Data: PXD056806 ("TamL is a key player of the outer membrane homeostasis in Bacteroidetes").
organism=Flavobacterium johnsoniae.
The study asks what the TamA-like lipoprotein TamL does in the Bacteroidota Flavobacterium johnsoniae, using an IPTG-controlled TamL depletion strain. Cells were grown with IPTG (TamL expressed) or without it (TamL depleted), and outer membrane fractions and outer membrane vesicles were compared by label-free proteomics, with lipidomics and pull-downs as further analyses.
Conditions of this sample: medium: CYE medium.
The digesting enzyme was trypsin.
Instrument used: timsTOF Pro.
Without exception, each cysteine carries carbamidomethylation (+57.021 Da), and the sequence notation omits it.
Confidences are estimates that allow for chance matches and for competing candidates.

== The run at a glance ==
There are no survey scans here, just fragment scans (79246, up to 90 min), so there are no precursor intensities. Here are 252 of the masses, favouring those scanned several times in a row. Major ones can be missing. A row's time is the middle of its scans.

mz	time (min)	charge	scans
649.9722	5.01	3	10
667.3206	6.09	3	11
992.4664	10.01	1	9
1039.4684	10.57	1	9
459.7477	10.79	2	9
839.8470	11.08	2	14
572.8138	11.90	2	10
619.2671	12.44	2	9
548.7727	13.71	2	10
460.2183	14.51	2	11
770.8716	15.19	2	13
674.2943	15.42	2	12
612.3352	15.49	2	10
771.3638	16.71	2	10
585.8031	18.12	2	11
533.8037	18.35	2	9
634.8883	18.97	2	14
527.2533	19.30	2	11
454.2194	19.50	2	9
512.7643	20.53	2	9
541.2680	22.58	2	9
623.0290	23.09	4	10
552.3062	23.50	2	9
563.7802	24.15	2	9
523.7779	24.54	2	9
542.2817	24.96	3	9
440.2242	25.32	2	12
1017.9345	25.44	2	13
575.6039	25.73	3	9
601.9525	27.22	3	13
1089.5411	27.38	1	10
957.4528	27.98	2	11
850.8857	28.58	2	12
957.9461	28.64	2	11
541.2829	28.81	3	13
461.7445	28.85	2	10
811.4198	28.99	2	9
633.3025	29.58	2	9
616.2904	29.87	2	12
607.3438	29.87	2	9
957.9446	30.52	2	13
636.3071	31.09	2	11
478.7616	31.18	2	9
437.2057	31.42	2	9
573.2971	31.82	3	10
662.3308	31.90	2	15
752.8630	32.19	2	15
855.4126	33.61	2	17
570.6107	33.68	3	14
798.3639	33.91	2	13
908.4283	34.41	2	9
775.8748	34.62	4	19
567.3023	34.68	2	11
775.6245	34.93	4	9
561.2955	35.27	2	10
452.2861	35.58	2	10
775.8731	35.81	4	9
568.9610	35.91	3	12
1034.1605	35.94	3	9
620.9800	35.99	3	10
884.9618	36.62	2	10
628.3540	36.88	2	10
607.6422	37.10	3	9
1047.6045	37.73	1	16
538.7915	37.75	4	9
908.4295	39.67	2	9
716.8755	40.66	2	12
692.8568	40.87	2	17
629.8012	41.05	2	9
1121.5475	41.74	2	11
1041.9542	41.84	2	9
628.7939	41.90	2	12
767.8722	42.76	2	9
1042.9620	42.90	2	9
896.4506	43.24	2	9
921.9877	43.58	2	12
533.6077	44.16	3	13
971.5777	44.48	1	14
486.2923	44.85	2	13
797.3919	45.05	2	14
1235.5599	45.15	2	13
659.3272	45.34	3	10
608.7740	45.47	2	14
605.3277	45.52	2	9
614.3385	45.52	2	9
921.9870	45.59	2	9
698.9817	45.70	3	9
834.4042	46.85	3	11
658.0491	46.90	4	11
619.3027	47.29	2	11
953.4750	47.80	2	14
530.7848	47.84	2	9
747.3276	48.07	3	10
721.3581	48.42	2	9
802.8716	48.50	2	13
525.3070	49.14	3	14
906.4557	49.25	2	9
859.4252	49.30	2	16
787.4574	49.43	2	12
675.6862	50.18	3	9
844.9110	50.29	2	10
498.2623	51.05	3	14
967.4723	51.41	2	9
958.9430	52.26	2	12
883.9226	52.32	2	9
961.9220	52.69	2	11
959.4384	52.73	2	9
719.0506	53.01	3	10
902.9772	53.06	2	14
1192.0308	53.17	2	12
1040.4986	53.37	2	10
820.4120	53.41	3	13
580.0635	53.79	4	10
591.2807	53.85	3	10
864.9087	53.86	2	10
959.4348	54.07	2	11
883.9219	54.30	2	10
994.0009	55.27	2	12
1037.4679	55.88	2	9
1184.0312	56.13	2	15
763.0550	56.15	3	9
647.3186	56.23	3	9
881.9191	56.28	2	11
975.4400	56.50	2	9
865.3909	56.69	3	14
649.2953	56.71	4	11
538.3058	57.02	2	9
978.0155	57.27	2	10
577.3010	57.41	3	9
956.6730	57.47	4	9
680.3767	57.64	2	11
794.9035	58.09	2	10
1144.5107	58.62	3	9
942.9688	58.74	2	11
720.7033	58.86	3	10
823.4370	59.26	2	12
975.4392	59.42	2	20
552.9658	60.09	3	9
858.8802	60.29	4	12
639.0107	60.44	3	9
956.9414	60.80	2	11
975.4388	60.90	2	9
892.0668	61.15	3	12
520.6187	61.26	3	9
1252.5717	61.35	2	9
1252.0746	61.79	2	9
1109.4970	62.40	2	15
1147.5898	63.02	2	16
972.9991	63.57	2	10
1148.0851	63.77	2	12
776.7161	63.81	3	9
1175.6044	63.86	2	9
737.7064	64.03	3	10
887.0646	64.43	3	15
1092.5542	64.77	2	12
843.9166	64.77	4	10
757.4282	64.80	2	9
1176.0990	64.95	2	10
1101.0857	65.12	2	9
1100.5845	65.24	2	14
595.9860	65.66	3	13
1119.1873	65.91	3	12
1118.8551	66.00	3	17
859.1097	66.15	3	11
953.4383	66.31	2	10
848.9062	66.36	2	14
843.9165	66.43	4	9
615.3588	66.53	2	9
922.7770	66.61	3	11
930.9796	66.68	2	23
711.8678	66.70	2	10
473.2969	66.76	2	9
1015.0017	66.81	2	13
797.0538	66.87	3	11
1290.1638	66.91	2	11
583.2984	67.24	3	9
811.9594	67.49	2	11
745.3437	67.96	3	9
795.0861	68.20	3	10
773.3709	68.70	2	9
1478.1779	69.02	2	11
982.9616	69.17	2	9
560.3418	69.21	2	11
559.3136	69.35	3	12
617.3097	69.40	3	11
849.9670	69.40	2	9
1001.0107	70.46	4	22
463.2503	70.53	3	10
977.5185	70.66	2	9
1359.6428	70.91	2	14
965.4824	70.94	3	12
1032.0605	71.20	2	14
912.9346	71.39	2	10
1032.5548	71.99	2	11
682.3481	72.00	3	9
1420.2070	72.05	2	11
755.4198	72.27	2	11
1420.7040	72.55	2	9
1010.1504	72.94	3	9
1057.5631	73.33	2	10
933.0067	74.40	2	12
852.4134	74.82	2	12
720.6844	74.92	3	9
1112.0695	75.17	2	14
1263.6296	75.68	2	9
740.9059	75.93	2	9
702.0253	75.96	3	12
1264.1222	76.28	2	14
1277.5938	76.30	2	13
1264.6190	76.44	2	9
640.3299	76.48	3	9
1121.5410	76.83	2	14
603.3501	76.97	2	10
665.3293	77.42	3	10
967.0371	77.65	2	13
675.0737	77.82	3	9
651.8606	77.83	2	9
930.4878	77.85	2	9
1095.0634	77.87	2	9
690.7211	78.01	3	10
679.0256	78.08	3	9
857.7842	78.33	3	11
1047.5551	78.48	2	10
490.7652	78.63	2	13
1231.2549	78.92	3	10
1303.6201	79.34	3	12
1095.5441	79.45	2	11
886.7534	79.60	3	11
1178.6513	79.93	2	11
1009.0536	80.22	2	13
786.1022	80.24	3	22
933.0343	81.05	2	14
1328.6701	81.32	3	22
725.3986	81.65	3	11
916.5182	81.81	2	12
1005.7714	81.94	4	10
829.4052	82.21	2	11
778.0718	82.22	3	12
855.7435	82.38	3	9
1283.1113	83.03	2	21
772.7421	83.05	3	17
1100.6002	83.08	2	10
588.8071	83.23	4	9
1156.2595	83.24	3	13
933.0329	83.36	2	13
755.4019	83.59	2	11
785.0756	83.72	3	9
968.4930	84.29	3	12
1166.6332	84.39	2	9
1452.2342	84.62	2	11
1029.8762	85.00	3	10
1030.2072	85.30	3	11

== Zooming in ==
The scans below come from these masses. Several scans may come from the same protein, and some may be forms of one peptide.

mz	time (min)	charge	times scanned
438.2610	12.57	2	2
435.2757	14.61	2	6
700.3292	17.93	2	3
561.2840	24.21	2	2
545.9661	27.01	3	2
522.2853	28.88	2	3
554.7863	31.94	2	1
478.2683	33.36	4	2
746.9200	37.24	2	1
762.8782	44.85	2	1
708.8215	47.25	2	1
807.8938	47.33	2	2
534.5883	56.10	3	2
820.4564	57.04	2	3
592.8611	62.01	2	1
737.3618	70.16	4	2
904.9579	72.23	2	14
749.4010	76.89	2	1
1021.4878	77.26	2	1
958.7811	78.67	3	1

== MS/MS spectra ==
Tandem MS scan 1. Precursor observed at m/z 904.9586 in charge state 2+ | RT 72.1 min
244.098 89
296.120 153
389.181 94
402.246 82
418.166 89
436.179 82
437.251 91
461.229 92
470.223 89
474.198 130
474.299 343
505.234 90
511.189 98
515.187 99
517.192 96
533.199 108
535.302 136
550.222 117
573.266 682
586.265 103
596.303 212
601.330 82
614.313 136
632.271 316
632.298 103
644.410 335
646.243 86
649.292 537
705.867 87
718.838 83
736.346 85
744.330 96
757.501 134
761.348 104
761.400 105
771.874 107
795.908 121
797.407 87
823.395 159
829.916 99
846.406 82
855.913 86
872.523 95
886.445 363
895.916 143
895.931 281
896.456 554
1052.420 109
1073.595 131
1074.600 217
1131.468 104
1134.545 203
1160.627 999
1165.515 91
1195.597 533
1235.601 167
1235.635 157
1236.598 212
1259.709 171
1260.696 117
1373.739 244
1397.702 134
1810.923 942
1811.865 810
Proposed peptide: GGSSFNVSSNDLGISVLR (prob. 90%)
Peak identities: 474.299: y4; 644.410: y6; 757.501: y7; 872.523: y8; 1073.595: y10; 1160.627: y11; 1259.709: y12; 1373.739: y13; 436.179: b5; 550.222: b6; 649.292: b7; 1052.420: b11; 1165.515: b12; 795.908: y15-NH3++; 418.166: b5-H2O; 533.199: b6-NH3; 632.271: b7-NH3; 896.456: precursor-NH3++

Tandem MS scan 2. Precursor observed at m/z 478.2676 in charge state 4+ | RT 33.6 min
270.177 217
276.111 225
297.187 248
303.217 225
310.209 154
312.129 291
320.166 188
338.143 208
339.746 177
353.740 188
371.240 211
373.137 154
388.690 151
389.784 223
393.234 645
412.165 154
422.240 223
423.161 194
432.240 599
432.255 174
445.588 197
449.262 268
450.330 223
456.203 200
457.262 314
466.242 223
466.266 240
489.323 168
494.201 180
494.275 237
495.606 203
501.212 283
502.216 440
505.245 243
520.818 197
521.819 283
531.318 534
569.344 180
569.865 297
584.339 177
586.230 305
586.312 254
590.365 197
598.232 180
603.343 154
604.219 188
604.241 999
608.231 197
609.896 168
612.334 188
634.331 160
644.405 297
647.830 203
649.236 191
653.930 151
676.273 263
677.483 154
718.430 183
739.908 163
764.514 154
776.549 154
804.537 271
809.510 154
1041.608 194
Proposed peptide: SSHYEAPIRKPLVIGDK (prob. 99%)
Peak identities: 432.240: y4; 531.318: y5; 644.405: y6; 569.865: y10++; 718.430: y13++; 312.129: b3; 604.241: b5; 338.143: b6++; 739.908: b13++; 586.230: b5-H2O; 501.212: internal HYEA

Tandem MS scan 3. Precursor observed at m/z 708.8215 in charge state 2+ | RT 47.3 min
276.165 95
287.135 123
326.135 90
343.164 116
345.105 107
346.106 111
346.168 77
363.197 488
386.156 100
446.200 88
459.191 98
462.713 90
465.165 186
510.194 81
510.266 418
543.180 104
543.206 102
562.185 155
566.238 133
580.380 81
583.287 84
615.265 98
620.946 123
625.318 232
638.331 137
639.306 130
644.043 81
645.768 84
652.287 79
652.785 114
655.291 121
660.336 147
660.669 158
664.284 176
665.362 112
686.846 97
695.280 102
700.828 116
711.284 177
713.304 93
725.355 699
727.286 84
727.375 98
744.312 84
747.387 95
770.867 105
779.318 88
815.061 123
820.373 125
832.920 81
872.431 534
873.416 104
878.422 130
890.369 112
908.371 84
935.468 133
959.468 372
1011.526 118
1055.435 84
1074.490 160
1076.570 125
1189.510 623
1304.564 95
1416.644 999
Proposed peptide: LNDDSFSQFSTR (prob. 99%)
Peak identities: 276.165: y2; 363.197: y3; 510.266: y4; 638.331: y5; 725.355: y6; 872.431: y7; 959.468: y8; 1074.490: y9; 1189.510: y10; 652.287: y11++; 343.164: b3; 779.318: b7; 346.168: y3-NH3; 326.135: b3-NH3; 890.369: b8-NH3; 1416.644: precursor; 345.105: internal NDD; 465.165: internal DDSF; 652.785: y11++ isotope

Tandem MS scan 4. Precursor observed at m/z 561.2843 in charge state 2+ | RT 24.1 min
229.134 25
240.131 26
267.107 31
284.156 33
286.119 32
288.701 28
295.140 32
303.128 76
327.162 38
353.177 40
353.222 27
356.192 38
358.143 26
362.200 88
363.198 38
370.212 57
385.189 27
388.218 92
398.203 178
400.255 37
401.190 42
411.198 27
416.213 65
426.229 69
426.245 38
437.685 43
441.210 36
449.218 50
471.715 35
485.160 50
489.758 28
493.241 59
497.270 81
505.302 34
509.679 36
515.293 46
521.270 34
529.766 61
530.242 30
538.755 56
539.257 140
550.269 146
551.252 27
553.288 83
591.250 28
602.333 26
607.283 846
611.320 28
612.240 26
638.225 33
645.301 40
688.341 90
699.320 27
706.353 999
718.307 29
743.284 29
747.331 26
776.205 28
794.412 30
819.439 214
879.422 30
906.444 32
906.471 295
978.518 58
Proposed peptide: SGASIVGGMSQK (prob. 99%)
Peak identities: 362.200: y3; 493.241: y4; 550.269: y5; 607.283: y6; 706.353: y7; 819.439: y8; 906.471: y9; 303.128: b4; 416.213: b5; 295.140: y6-H2O++; 688.341: y7-H2O; 398.203: b5-H2O; 497.270: b6-H2O; 611.320: b8-H2O; 388.218: a5

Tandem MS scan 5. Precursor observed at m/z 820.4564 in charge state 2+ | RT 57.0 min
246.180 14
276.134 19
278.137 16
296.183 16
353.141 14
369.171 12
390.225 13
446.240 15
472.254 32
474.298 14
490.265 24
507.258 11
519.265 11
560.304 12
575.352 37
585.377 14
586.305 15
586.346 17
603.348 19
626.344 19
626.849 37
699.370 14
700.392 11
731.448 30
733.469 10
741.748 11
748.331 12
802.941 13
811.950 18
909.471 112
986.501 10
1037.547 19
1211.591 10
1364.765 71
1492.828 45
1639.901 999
Proposed peptide: FQLTLKPNTSYTVK (prob. 99%)
Peak identities: 246.180: y2; 909.471: y8; 1037.547: y9; 626.344: y11++; 1364.765: y12; 1492.828: y13; 276.134: b2; 490.265: b4; 603.348: b5; 731.448: b6; 446.240: y8-H2O++; 472.254: b4-H2O; 575.352: a5; 811.950: precursor-NH3++; 1639.901: precursor

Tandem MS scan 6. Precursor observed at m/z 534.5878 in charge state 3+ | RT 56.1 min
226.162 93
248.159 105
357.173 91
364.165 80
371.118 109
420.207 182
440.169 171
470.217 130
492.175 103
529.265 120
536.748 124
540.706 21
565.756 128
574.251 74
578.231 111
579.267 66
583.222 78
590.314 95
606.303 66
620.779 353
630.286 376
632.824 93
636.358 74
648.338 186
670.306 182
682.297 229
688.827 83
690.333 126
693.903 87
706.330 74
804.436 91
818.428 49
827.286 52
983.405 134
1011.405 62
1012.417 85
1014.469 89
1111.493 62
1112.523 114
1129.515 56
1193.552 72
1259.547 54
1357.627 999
Proposed peptide: LMVEGKDFFDGDTK (prob. 90%)
Peak identities: 248.159: y2; 420.207: y4; 682.297: y6; 536.748: y9++; 1129.515: y10; 1357.627: y12; 1111.493: y10-H2O; 620.779: y11-H2O++; 670.306: y12-H2O++

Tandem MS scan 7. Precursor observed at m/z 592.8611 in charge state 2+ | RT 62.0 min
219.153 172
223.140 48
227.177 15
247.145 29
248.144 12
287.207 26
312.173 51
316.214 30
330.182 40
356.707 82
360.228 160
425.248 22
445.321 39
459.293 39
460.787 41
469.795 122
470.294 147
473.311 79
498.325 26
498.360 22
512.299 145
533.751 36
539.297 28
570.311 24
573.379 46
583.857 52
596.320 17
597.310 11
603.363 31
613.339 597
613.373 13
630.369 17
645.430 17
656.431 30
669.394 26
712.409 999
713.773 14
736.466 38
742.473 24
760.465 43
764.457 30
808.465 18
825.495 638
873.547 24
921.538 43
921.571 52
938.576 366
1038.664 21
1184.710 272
Proposed peptide: FVIIVTSLHR (prob. 99%)
Peak identities: 312.173: y2; 512.299: y4; 613.339: y5; 712.409: y6; 356.707: y6++; 825.495: y7; 938.576: y8; 469.795: y8++; 247.145: b2; 360.228: b3; 473.311: b4; 760.465: b7; 873.547: b8; 596.320: y5-NH3; 808.465: y7-NH3; 921.538: y8-NH3; 460.787: y8-H2O++; 219.153: a2; 445.321: a4; 583.857: precursor-H2O++; 1184.710: precursor; 227.177: internal II

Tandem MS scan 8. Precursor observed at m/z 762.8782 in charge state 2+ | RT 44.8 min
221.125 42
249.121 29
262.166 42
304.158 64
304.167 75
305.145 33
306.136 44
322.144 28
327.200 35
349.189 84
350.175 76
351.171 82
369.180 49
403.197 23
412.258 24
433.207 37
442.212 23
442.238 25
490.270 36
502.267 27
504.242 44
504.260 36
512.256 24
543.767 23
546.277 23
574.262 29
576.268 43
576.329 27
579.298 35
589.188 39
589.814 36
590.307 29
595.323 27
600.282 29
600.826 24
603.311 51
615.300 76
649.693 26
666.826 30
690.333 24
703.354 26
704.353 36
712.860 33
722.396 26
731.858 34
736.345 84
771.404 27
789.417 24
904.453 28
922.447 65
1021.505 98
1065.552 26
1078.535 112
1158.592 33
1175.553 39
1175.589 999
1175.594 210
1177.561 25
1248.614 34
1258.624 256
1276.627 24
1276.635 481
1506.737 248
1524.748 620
Proposed peptide: TFTPGVSVHSYAMK (prob. 99%)
Peak identities: 349.189: y3; 512.256: y4; 736.345: y6; 922.447: y8; 1021.505: y9; 1078.535: y10; 1175.589: y11; 1276.635: y12; 249.121: b2; 350.175: b3; 504.242: b5; 603.311: b6; 690.333: b7; 789.417: b8; 904.453: y8-H2O; 579.298: y11-H2O++; 1258.624: y12-H2O; 703.354: y13-H2O++; 771.404: b8-H2O; 615.300: b12-H2O++; 221.125: a2; 1524.748: precursor; 403.197: internal FTPG

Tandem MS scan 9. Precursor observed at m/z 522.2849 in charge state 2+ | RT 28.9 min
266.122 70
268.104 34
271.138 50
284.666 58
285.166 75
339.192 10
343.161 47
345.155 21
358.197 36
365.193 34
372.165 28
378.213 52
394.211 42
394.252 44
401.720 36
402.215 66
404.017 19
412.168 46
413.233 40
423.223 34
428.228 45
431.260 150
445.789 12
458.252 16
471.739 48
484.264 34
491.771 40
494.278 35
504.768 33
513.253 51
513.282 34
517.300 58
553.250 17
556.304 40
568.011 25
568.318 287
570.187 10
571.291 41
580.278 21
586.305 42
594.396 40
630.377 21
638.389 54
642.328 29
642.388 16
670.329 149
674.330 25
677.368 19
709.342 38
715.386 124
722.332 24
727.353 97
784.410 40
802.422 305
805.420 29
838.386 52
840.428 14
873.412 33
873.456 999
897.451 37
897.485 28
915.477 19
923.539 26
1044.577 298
Proposed peptide: GIASFHGGLGK (prob. 99%)
Peak identities: 431.260: y5; 568.318: y6; 284.666: y6++; 715.386: y7; 358.197: y7++; 802.422: y8; 401.720: y8++; 873.456: y9; 670.329: b7; 727.353: b8; 840.428: b9; 897.451: b10; 784.410: y8-H2O; 428.228: y9-H2O++; 709.342: b8-H2O; 513.282: precursor-H2O++; 365.193: internal HGGL; 372.165: internal SFH

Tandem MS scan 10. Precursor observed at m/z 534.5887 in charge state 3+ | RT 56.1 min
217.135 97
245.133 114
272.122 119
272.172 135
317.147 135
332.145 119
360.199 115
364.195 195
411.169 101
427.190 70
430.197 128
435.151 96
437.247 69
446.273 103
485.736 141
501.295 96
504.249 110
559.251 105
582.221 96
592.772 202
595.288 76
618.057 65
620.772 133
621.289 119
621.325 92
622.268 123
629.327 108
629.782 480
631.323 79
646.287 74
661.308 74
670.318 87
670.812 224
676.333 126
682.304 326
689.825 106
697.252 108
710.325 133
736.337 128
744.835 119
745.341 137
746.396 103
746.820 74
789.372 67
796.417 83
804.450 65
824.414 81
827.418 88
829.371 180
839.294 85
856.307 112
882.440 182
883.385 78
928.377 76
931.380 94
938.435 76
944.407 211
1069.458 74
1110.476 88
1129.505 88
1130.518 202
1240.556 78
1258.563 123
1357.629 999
The same precursor as scan 6 and at about the same time. The peaks in common include that scan's y6, y10 and y12.
Proposed peptide: LMVEGKDFFDGDTK (prob. 99%)
Peak identities: 682.304: y6; 829.371: y7; 944.407: y8; 1129.505: y10; 1258.563: y11; 629.782: y11++; 1357.629: y12; 744.835: y13++; 245.133: b2; 1240.556: y11-H2O; 620.772: y11-H2O++; 670.318: y12-H2O++; 670.812: y12-NH3++; 736.337: y13-NH3++; 217.135: a2; 435.151: internal FDGD; 745.341: y13++ isotope

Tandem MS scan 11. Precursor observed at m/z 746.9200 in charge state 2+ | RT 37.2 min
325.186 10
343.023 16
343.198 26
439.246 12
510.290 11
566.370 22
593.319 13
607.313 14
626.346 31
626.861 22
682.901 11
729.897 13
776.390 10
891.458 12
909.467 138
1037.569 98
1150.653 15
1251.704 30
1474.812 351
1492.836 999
Relative to scan 5, the neutral mass is about 147.07 Da lighter. Recurring here: that scan's y8, y9 and y11++. Moved by the same mass: scan 5's b4 to 343.198 (b3 here).
Proposed peptide: QLTLKPNTSYTVK (prob. 99%)
Peak identities: 510.290: y4; 909.467: y8; 1037.569: y9; 1150.653: y10; 1251.704: y11; 626.346: y11++; 682.901: y12++; 343.198: b3; 891.458: y8-H2O; 325.186: b3-H2O; 439.246: b4-NH3; 566.370: b5-H2O; 1492.836: precursor

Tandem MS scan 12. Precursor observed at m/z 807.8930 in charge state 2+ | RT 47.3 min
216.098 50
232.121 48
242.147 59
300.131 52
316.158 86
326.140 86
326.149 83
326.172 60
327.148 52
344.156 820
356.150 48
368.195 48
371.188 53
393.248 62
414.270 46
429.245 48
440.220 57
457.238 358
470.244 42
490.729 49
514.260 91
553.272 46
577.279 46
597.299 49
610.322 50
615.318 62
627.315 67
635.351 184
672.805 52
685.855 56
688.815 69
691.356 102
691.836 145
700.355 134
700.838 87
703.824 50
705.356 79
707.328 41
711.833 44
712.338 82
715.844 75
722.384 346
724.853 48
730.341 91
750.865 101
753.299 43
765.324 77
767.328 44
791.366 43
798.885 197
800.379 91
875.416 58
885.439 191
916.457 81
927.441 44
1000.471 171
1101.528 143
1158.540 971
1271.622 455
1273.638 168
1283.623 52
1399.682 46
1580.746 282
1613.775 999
Proposed peptide: NTQLGTDYSQNFVK (prob. 99%)
Peak identities: 393.248: y3; 635.351: y5; 722.384: y6; 885.439: y7; 1000.471: y8; 1101.528: y9; 1158.540: y10; 1271.622: y11; 1399.682: y12; 700.355: y12++; 750.865: y13++; 216.098: b2; 344.156: b3; 457.238: b4; 514.260: b5; 615.318: b6; 730.341: b7; 705.356: y6-NH3; 627.315: y11-H2O++; 691.836: y12-NH3++; 326.149: b3-H2O; 440.220: b4-NH3; 597.299: b6-H2O; 316.158: a3; 429.245: a4; 798.885: precursor-H2O++; 242.147: internal QL

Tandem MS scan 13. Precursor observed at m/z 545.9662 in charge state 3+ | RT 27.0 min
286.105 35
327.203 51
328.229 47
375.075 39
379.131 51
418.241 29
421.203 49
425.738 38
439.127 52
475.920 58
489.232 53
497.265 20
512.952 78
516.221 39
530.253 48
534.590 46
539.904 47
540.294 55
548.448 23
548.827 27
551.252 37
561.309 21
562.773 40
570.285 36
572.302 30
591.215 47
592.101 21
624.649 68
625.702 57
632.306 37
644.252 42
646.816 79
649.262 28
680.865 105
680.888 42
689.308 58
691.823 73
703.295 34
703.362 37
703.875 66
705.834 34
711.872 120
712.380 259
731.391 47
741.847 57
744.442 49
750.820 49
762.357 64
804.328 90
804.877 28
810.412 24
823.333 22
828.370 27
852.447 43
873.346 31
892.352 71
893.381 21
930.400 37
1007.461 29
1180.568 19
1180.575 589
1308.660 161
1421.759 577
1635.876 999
Proposed peptide: TILKGTGDNYIRER (prob. 90%)
Peak identities: 425.738: y6++; 1180.568: y10; 1308.660: y11; 1421.759: y12; 328.229: b3; 731.391: b13++; 327.203: b7-H2O++; 540.294: precursor-NH3+++

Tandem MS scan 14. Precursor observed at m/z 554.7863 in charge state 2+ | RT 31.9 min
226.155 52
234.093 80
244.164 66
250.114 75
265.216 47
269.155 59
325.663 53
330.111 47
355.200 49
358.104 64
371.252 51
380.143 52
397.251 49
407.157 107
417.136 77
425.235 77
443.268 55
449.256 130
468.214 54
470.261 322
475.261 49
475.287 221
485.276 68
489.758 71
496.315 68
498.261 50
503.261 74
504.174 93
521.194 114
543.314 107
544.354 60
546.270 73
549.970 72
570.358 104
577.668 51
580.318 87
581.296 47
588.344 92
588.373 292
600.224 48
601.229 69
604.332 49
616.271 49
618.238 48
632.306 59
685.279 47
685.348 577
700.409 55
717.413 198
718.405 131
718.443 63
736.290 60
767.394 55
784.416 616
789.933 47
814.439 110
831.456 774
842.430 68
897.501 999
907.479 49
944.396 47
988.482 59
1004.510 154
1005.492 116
Proposed peptide: NYNEISQLK (prob. 99%)
Peak identities: 475.287: y4; 588.373: y5; 717.413: y6; 831.456: y7; 521.194: b4; 570.358: y5-H2O; 504.174: b4-NH3; 616.271: b5-H2O; 546.270: precursor-NH3++; 407.157: internal YNE

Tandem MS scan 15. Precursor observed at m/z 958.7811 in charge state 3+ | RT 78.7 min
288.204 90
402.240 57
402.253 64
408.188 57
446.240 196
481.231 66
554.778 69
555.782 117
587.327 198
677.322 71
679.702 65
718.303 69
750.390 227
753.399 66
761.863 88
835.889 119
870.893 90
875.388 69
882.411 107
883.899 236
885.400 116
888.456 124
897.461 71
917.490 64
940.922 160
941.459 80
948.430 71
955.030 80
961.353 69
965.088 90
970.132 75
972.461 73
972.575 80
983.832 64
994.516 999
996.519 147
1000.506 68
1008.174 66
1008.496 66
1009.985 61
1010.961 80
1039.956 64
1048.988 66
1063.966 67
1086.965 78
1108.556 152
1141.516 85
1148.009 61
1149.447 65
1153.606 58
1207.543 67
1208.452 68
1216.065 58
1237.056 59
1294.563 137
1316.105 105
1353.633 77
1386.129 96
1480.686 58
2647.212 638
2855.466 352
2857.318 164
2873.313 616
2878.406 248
Proposed peptide: NIFAFEMQHLYQDENPFYNANLR (prob. 99%)
Peak identities: 288.204: y2; 587.327: y5; 750.390: y6; 897.461: y7; 994.516: y8; 1108.556: y9; 554.778: y9++; 1480.686: y12; 1141.516: y18++; 2647.212: y21; 446.240: b4; 761.863: b12++; 883.899: b14++; 940.922: b15++; 1237.056: b20++; 875.388: b14-NH3++

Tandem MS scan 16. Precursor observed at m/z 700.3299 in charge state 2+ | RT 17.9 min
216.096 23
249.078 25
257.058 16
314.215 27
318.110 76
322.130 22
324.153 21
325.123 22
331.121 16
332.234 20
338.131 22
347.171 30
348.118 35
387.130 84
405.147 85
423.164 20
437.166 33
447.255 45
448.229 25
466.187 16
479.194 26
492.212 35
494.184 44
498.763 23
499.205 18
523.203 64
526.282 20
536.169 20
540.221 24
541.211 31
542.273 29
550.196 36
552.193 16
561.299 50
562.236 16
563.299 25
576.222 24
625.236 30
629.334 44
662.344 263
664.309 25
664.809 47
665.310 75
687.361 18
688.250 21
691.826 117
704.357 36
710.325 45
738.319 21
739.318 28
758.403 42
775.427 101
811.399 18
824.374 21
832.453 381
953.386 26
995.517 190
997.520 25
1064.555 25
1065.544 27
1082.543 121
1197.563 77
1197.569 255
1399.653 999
Proposed peptide: AMDSYGITNDKGK (prob. 99%)
Peak identities: 332.234: y3; 447.255: y4; 561.299: y5; 662.344: y6; 775.427: y7; 832.453: y8; 995.517: y9; 1082.543: y10; 1197.569: y11; 664.809: y12++; 318.110: b3; 405.147: b4; 625.236: b6; 738.319: b7; 953.386: b9; 314.215: y3-H2O; 758.403: y7-NH3; 387.130: b4-H2O; 550.196: b5-H2O; 691.826: precursor-NH3++; 1399.653: precursor; 216.096: internal TN; 331.121: internal TND; 665.310: y12++ isotope

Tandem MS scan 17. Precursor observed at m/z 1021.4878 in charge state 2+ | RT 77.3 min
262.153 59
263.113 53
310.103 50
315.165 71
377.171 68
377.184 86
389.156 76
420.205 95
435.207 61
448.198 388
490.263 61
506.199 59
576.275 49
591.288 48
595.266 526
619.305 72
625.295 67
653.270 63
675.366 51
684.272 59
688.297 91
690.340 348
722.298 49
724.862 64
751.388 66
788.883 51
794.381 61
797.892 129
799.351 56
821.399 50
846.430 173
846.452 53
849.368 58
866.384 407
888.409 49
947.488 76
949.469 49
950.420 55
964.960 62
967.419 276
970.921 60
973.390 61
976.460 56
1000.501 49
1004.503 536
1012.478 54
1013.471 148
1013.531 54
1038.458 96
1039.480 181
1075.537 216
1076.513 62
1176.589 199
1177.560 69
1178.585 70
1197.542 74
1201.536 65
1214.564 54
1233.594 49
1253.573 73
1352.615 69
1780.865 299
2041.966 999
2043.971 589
Proposed peptide: NFWFGDVTAGTGVAELDSR (prob. 99%)
Peak identities: 262.153: y2; 377.184: y3; 490.263: y4; 619.305: y5; 690.340: y6; 846.430: y8; 947.488: y9; 1004.503: y10; 1075.537: y11; 1176.589: y12; 797.892: y16++; 1780.865: y17; 448.198: b3; 595.266: b4; 866.384: b7; 967.419: b8; 1038.458: b9; 1253.573: b12; 1352.615: b13; 788.883: y16-H2O++; 849.368: b7-NH3; 950.420: b8-NH3; 420.205: a3; 1012.478: precursor-H2O++; 2041.966: precursor; 315.165: internal GTGV

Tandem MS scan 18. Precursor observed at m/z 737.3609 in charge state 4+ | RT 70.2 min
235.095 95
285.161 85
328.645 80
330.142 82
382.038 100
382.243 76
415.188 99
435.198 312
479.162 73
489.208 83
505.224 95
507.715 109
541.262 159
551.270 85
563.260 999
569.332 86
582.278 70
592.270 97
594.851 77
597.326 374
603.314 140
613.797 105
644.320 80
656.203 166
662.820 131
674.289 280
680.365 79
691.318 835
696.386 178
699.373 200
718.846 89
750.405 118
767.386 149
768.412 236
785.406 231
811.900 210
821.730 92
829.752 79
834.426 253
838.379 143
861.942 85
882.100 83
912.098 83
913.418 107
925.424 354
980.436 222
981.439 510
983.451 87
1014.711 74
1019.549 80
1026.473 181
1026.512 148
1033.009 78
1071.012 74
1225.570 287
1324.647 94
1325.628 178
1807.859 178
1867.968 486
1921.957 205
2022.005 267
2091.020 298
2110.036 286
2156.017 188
Proposed peptide: VLICHGADDPFVPKEEITSFQQEMR (prob. 99%)
Peak identities: 435.198: y3; 563.260: y4; 691.318: y5; 838.379: y6; 925.424: y7; 1026.473: y8; 811.900: y13++; 912.098: y23+++; 680.365: b6; 981.439: b9; 1225.570: b11; 1324.647: b12; 662.820: b12++; 1807.859: b16; 2022.005: b18; 674.289: y5-NH3; 505.224: y8-NH3++; 2091.020: b19-H2O; 597.326: internal PKEEI

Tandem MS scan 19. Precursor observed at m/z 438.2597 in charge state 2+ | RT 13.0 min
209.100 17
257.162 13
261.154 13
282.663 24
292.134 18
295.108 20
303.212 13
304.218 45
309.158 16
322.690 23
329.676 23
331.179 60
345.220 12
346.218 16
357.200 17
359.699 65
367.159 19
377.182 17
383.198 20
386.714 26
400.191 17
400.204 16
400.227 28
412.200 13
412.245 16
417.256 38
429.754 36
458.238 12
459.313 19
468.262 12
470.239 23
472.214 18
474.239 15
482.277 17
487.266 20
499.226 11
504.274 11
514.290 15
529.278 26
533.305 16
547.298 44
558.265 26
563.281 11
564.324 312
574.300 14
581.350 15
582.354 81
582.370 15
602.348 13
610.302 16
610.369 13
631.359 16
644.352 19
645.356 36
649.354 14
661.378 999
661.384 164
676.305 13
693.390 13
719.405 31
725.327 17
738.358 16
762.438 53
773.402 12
Proposed peptide: ITPFNKR (prob. 98%)
Peak identities: 303.212: y2; 417.256: y3; 564.324: y4; 282.663: y4++; 661.378: y5; 762.438: y6; 400.227: y3-NH3; 547.298: y4-NH3; 644.352: y5-NH3; 429.754: precursor-NH3++; 487.266: internal PFNK

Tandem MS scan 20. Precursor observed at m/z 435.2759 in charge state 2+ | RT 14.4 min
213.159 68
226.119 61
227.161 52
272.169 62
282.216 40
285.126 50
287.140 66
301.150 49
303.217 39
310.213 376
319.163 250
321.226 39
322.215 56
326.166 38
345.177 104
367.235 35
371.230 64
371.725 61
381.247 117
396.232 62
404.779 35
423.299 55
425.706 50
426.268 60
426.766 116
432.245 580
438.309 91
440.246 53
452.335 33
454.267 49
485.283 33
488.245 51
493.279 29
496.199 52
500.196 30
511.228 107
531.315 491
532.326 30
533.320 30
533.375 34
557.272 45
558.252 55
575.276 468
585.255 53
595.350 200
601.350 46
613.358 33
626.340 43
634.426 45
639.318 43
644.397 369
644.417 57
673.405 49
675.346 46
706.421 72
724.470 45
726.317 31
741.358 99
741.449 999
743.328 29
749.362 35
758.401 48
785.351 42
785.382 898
Relative to scan 2, the neutral mass is about 1040.50 Da lighter. The peaks in common include that scan's y4, y5 and y6.
Proposed peptide: KPLVIGDK (prob. 99%)
Peak identities: 319.163: y3; 432.245: y4; 531.315: y5; 644.397: y6; 741.449: y7; 371.230: y7++; 438.309: b4; 301.150: y3-H2O; 321.226: b3-H2O; 322.215: b3-NH3; 533.375: b5-H2O; 706.421: b7-NH3; 426.268: precursor-H2O++; 426.766: precursor-NH3++; 213.159: internal LV; 310.213: internal PLV; 423.299: internal PLVI; 595.350: internal PLVIGD

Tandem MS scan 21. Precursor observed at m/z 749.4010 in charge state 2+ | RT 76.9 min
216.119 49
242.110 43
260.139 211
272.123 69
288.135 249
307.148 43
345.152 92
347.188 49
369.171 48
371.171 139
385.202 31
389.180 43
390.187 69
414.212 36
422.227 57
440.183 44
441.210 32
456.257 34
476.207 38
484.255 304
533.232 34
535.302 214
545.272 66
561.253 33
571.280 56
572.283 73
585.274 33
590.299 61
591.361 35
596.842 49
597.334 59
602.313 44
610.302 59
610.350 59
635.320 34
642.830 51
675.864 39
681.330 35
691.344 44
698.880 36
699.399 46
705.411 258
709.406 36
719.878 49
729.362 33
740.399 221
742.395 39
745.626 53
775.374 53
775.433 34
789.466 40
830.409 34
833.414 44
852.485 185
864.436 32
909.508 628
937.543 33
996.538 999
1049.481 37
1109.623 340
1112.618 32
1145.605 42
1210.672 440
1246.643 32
Proposed peptide: TWTISGFGILSTSK (prob. 99%)
Peak identities: 422.227: y4; 705.411: y7; 852.485: y8; 909.508: y9; 996.538: y10; 1109.623: y11; 1210.672: y12; 698.880: y13++; 288.135: b2; 389.180: b3; 371.171: b3-H2O; 484.255: b4-H2O; 775.374: b7-H2O; 1145.605: b11-H2O; 1246.643: b12-H2O; 260.139: a2; 740.399: precursor-H2O++

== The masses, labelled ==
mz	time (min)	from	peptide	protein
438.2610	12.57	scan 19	ITPFNKR	Quinol:cytochrome c oxidoreductase quinone-binding subunit 1 (A0A1M6RBZ0)
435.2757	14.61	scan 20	KPLVIGDK	Quinol:cytochrome c oxidoreductase quinone-binding subunit 1 (A0A1M6RBZ0)
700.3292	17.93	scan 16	AMDSYGITNDKGK	Hypothetical lipoprotein (A5FJV5)
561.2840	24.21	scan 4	SGASIVGGMSQK	uppP
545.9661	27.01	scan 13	TILKGTGDNYIRER	Quinol:cytochrome c oxidoreductase quinone-binding subunit 1 (A0A1M6RBZ0)
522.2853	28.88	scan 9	GIASFHGGLGK	Dienelactone hydrolase (A0A1M5IP00)
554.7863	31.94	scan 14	NYNEISQLK	Hypothetical lipoprotein (A5FJV5)
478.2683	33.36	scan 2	SSHYEAPIRKPLVIGDK	Quinol:cytochrome c oxidoreductase quinone-binding subunit 1 (A0A1M6RBZ0)
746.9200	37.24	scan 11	QLTLKPNTSYTVK	Hypothetical lipoprotein (A5FJV5)
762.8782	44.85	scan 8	TFTPGVSVHSYAMK	Hypothetical lipoprotein (A5FJV5)
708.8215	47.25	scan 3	LNDDSFSQFSTR	Hypothetical lipoprotein (A5FJV5)
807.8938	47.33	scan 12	NTQLGTDYSQNFVK	Hypothetical lipoprotein (A5FJV5)
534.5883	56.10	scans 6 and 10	LMVEGKDFFDGDTK	Hypothetical lipoprotein (A5FJV5)
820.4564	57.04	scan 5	FQLTLKPNTSYTVK	Hypothetical lipoprotein (A5FJV5)
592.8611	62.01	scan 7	FVIIVTSLHR	Quinol:cytochrome c oxidoreductase quinone-binding subunit 1 (A0A1M6RBZ0)
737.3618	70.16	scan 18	VLICHGADDPFVPKEEITSFQQEMR	Dienelactone hydrolase (A0A1M5IP00)
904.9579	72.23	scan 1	GGSSFNVSSNDLGISVLR	Hypothetical lipoprotein (A5FJV5)
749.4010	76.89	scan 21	TWTISGFGILSTSK	Hypothetical lipoprotein (A5FJV5)
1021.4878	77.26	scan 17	NFWFGDVTAGTGVAELDSR	Hypothetical lipoprotein (A5FJV5)
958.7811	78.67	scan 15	NIFAFEMQHLYQDENPFYNANLR	Hypothetical lipoprotein (A5FJV5)

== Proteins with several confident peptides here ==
- Scans 1, 3, 5, 6, 8, 10, 11, 12, 14, 15, 16, 17 and 21: 12 peptides of Hypothetical lipoprotein (Fjoh_1485, A5FJV5). These scans cover residues 49-75, 169-182, 201-209, 230-248, 297-314, 337-350, 454-476, 580-607 and 865-876 of its 895 residues.
- Scans 2, 7, 13, 19 and 20: 5 peptides of Quinol:cytochrome c oxidoreductase quinone-binding subunit 1 (SAMN05444388_101279, A0A1M6RBZ0). These scans cover residues 2-18, 195-201, 388-397 and 445-458 of its 466 residues.
- Scans 9 and 18: 2 peptides of Dienelactone hydrolase (SAMN05444388_102189, A0A1M5IP00). These scans cover residues 155-165 and 178-202 of its 257 residues.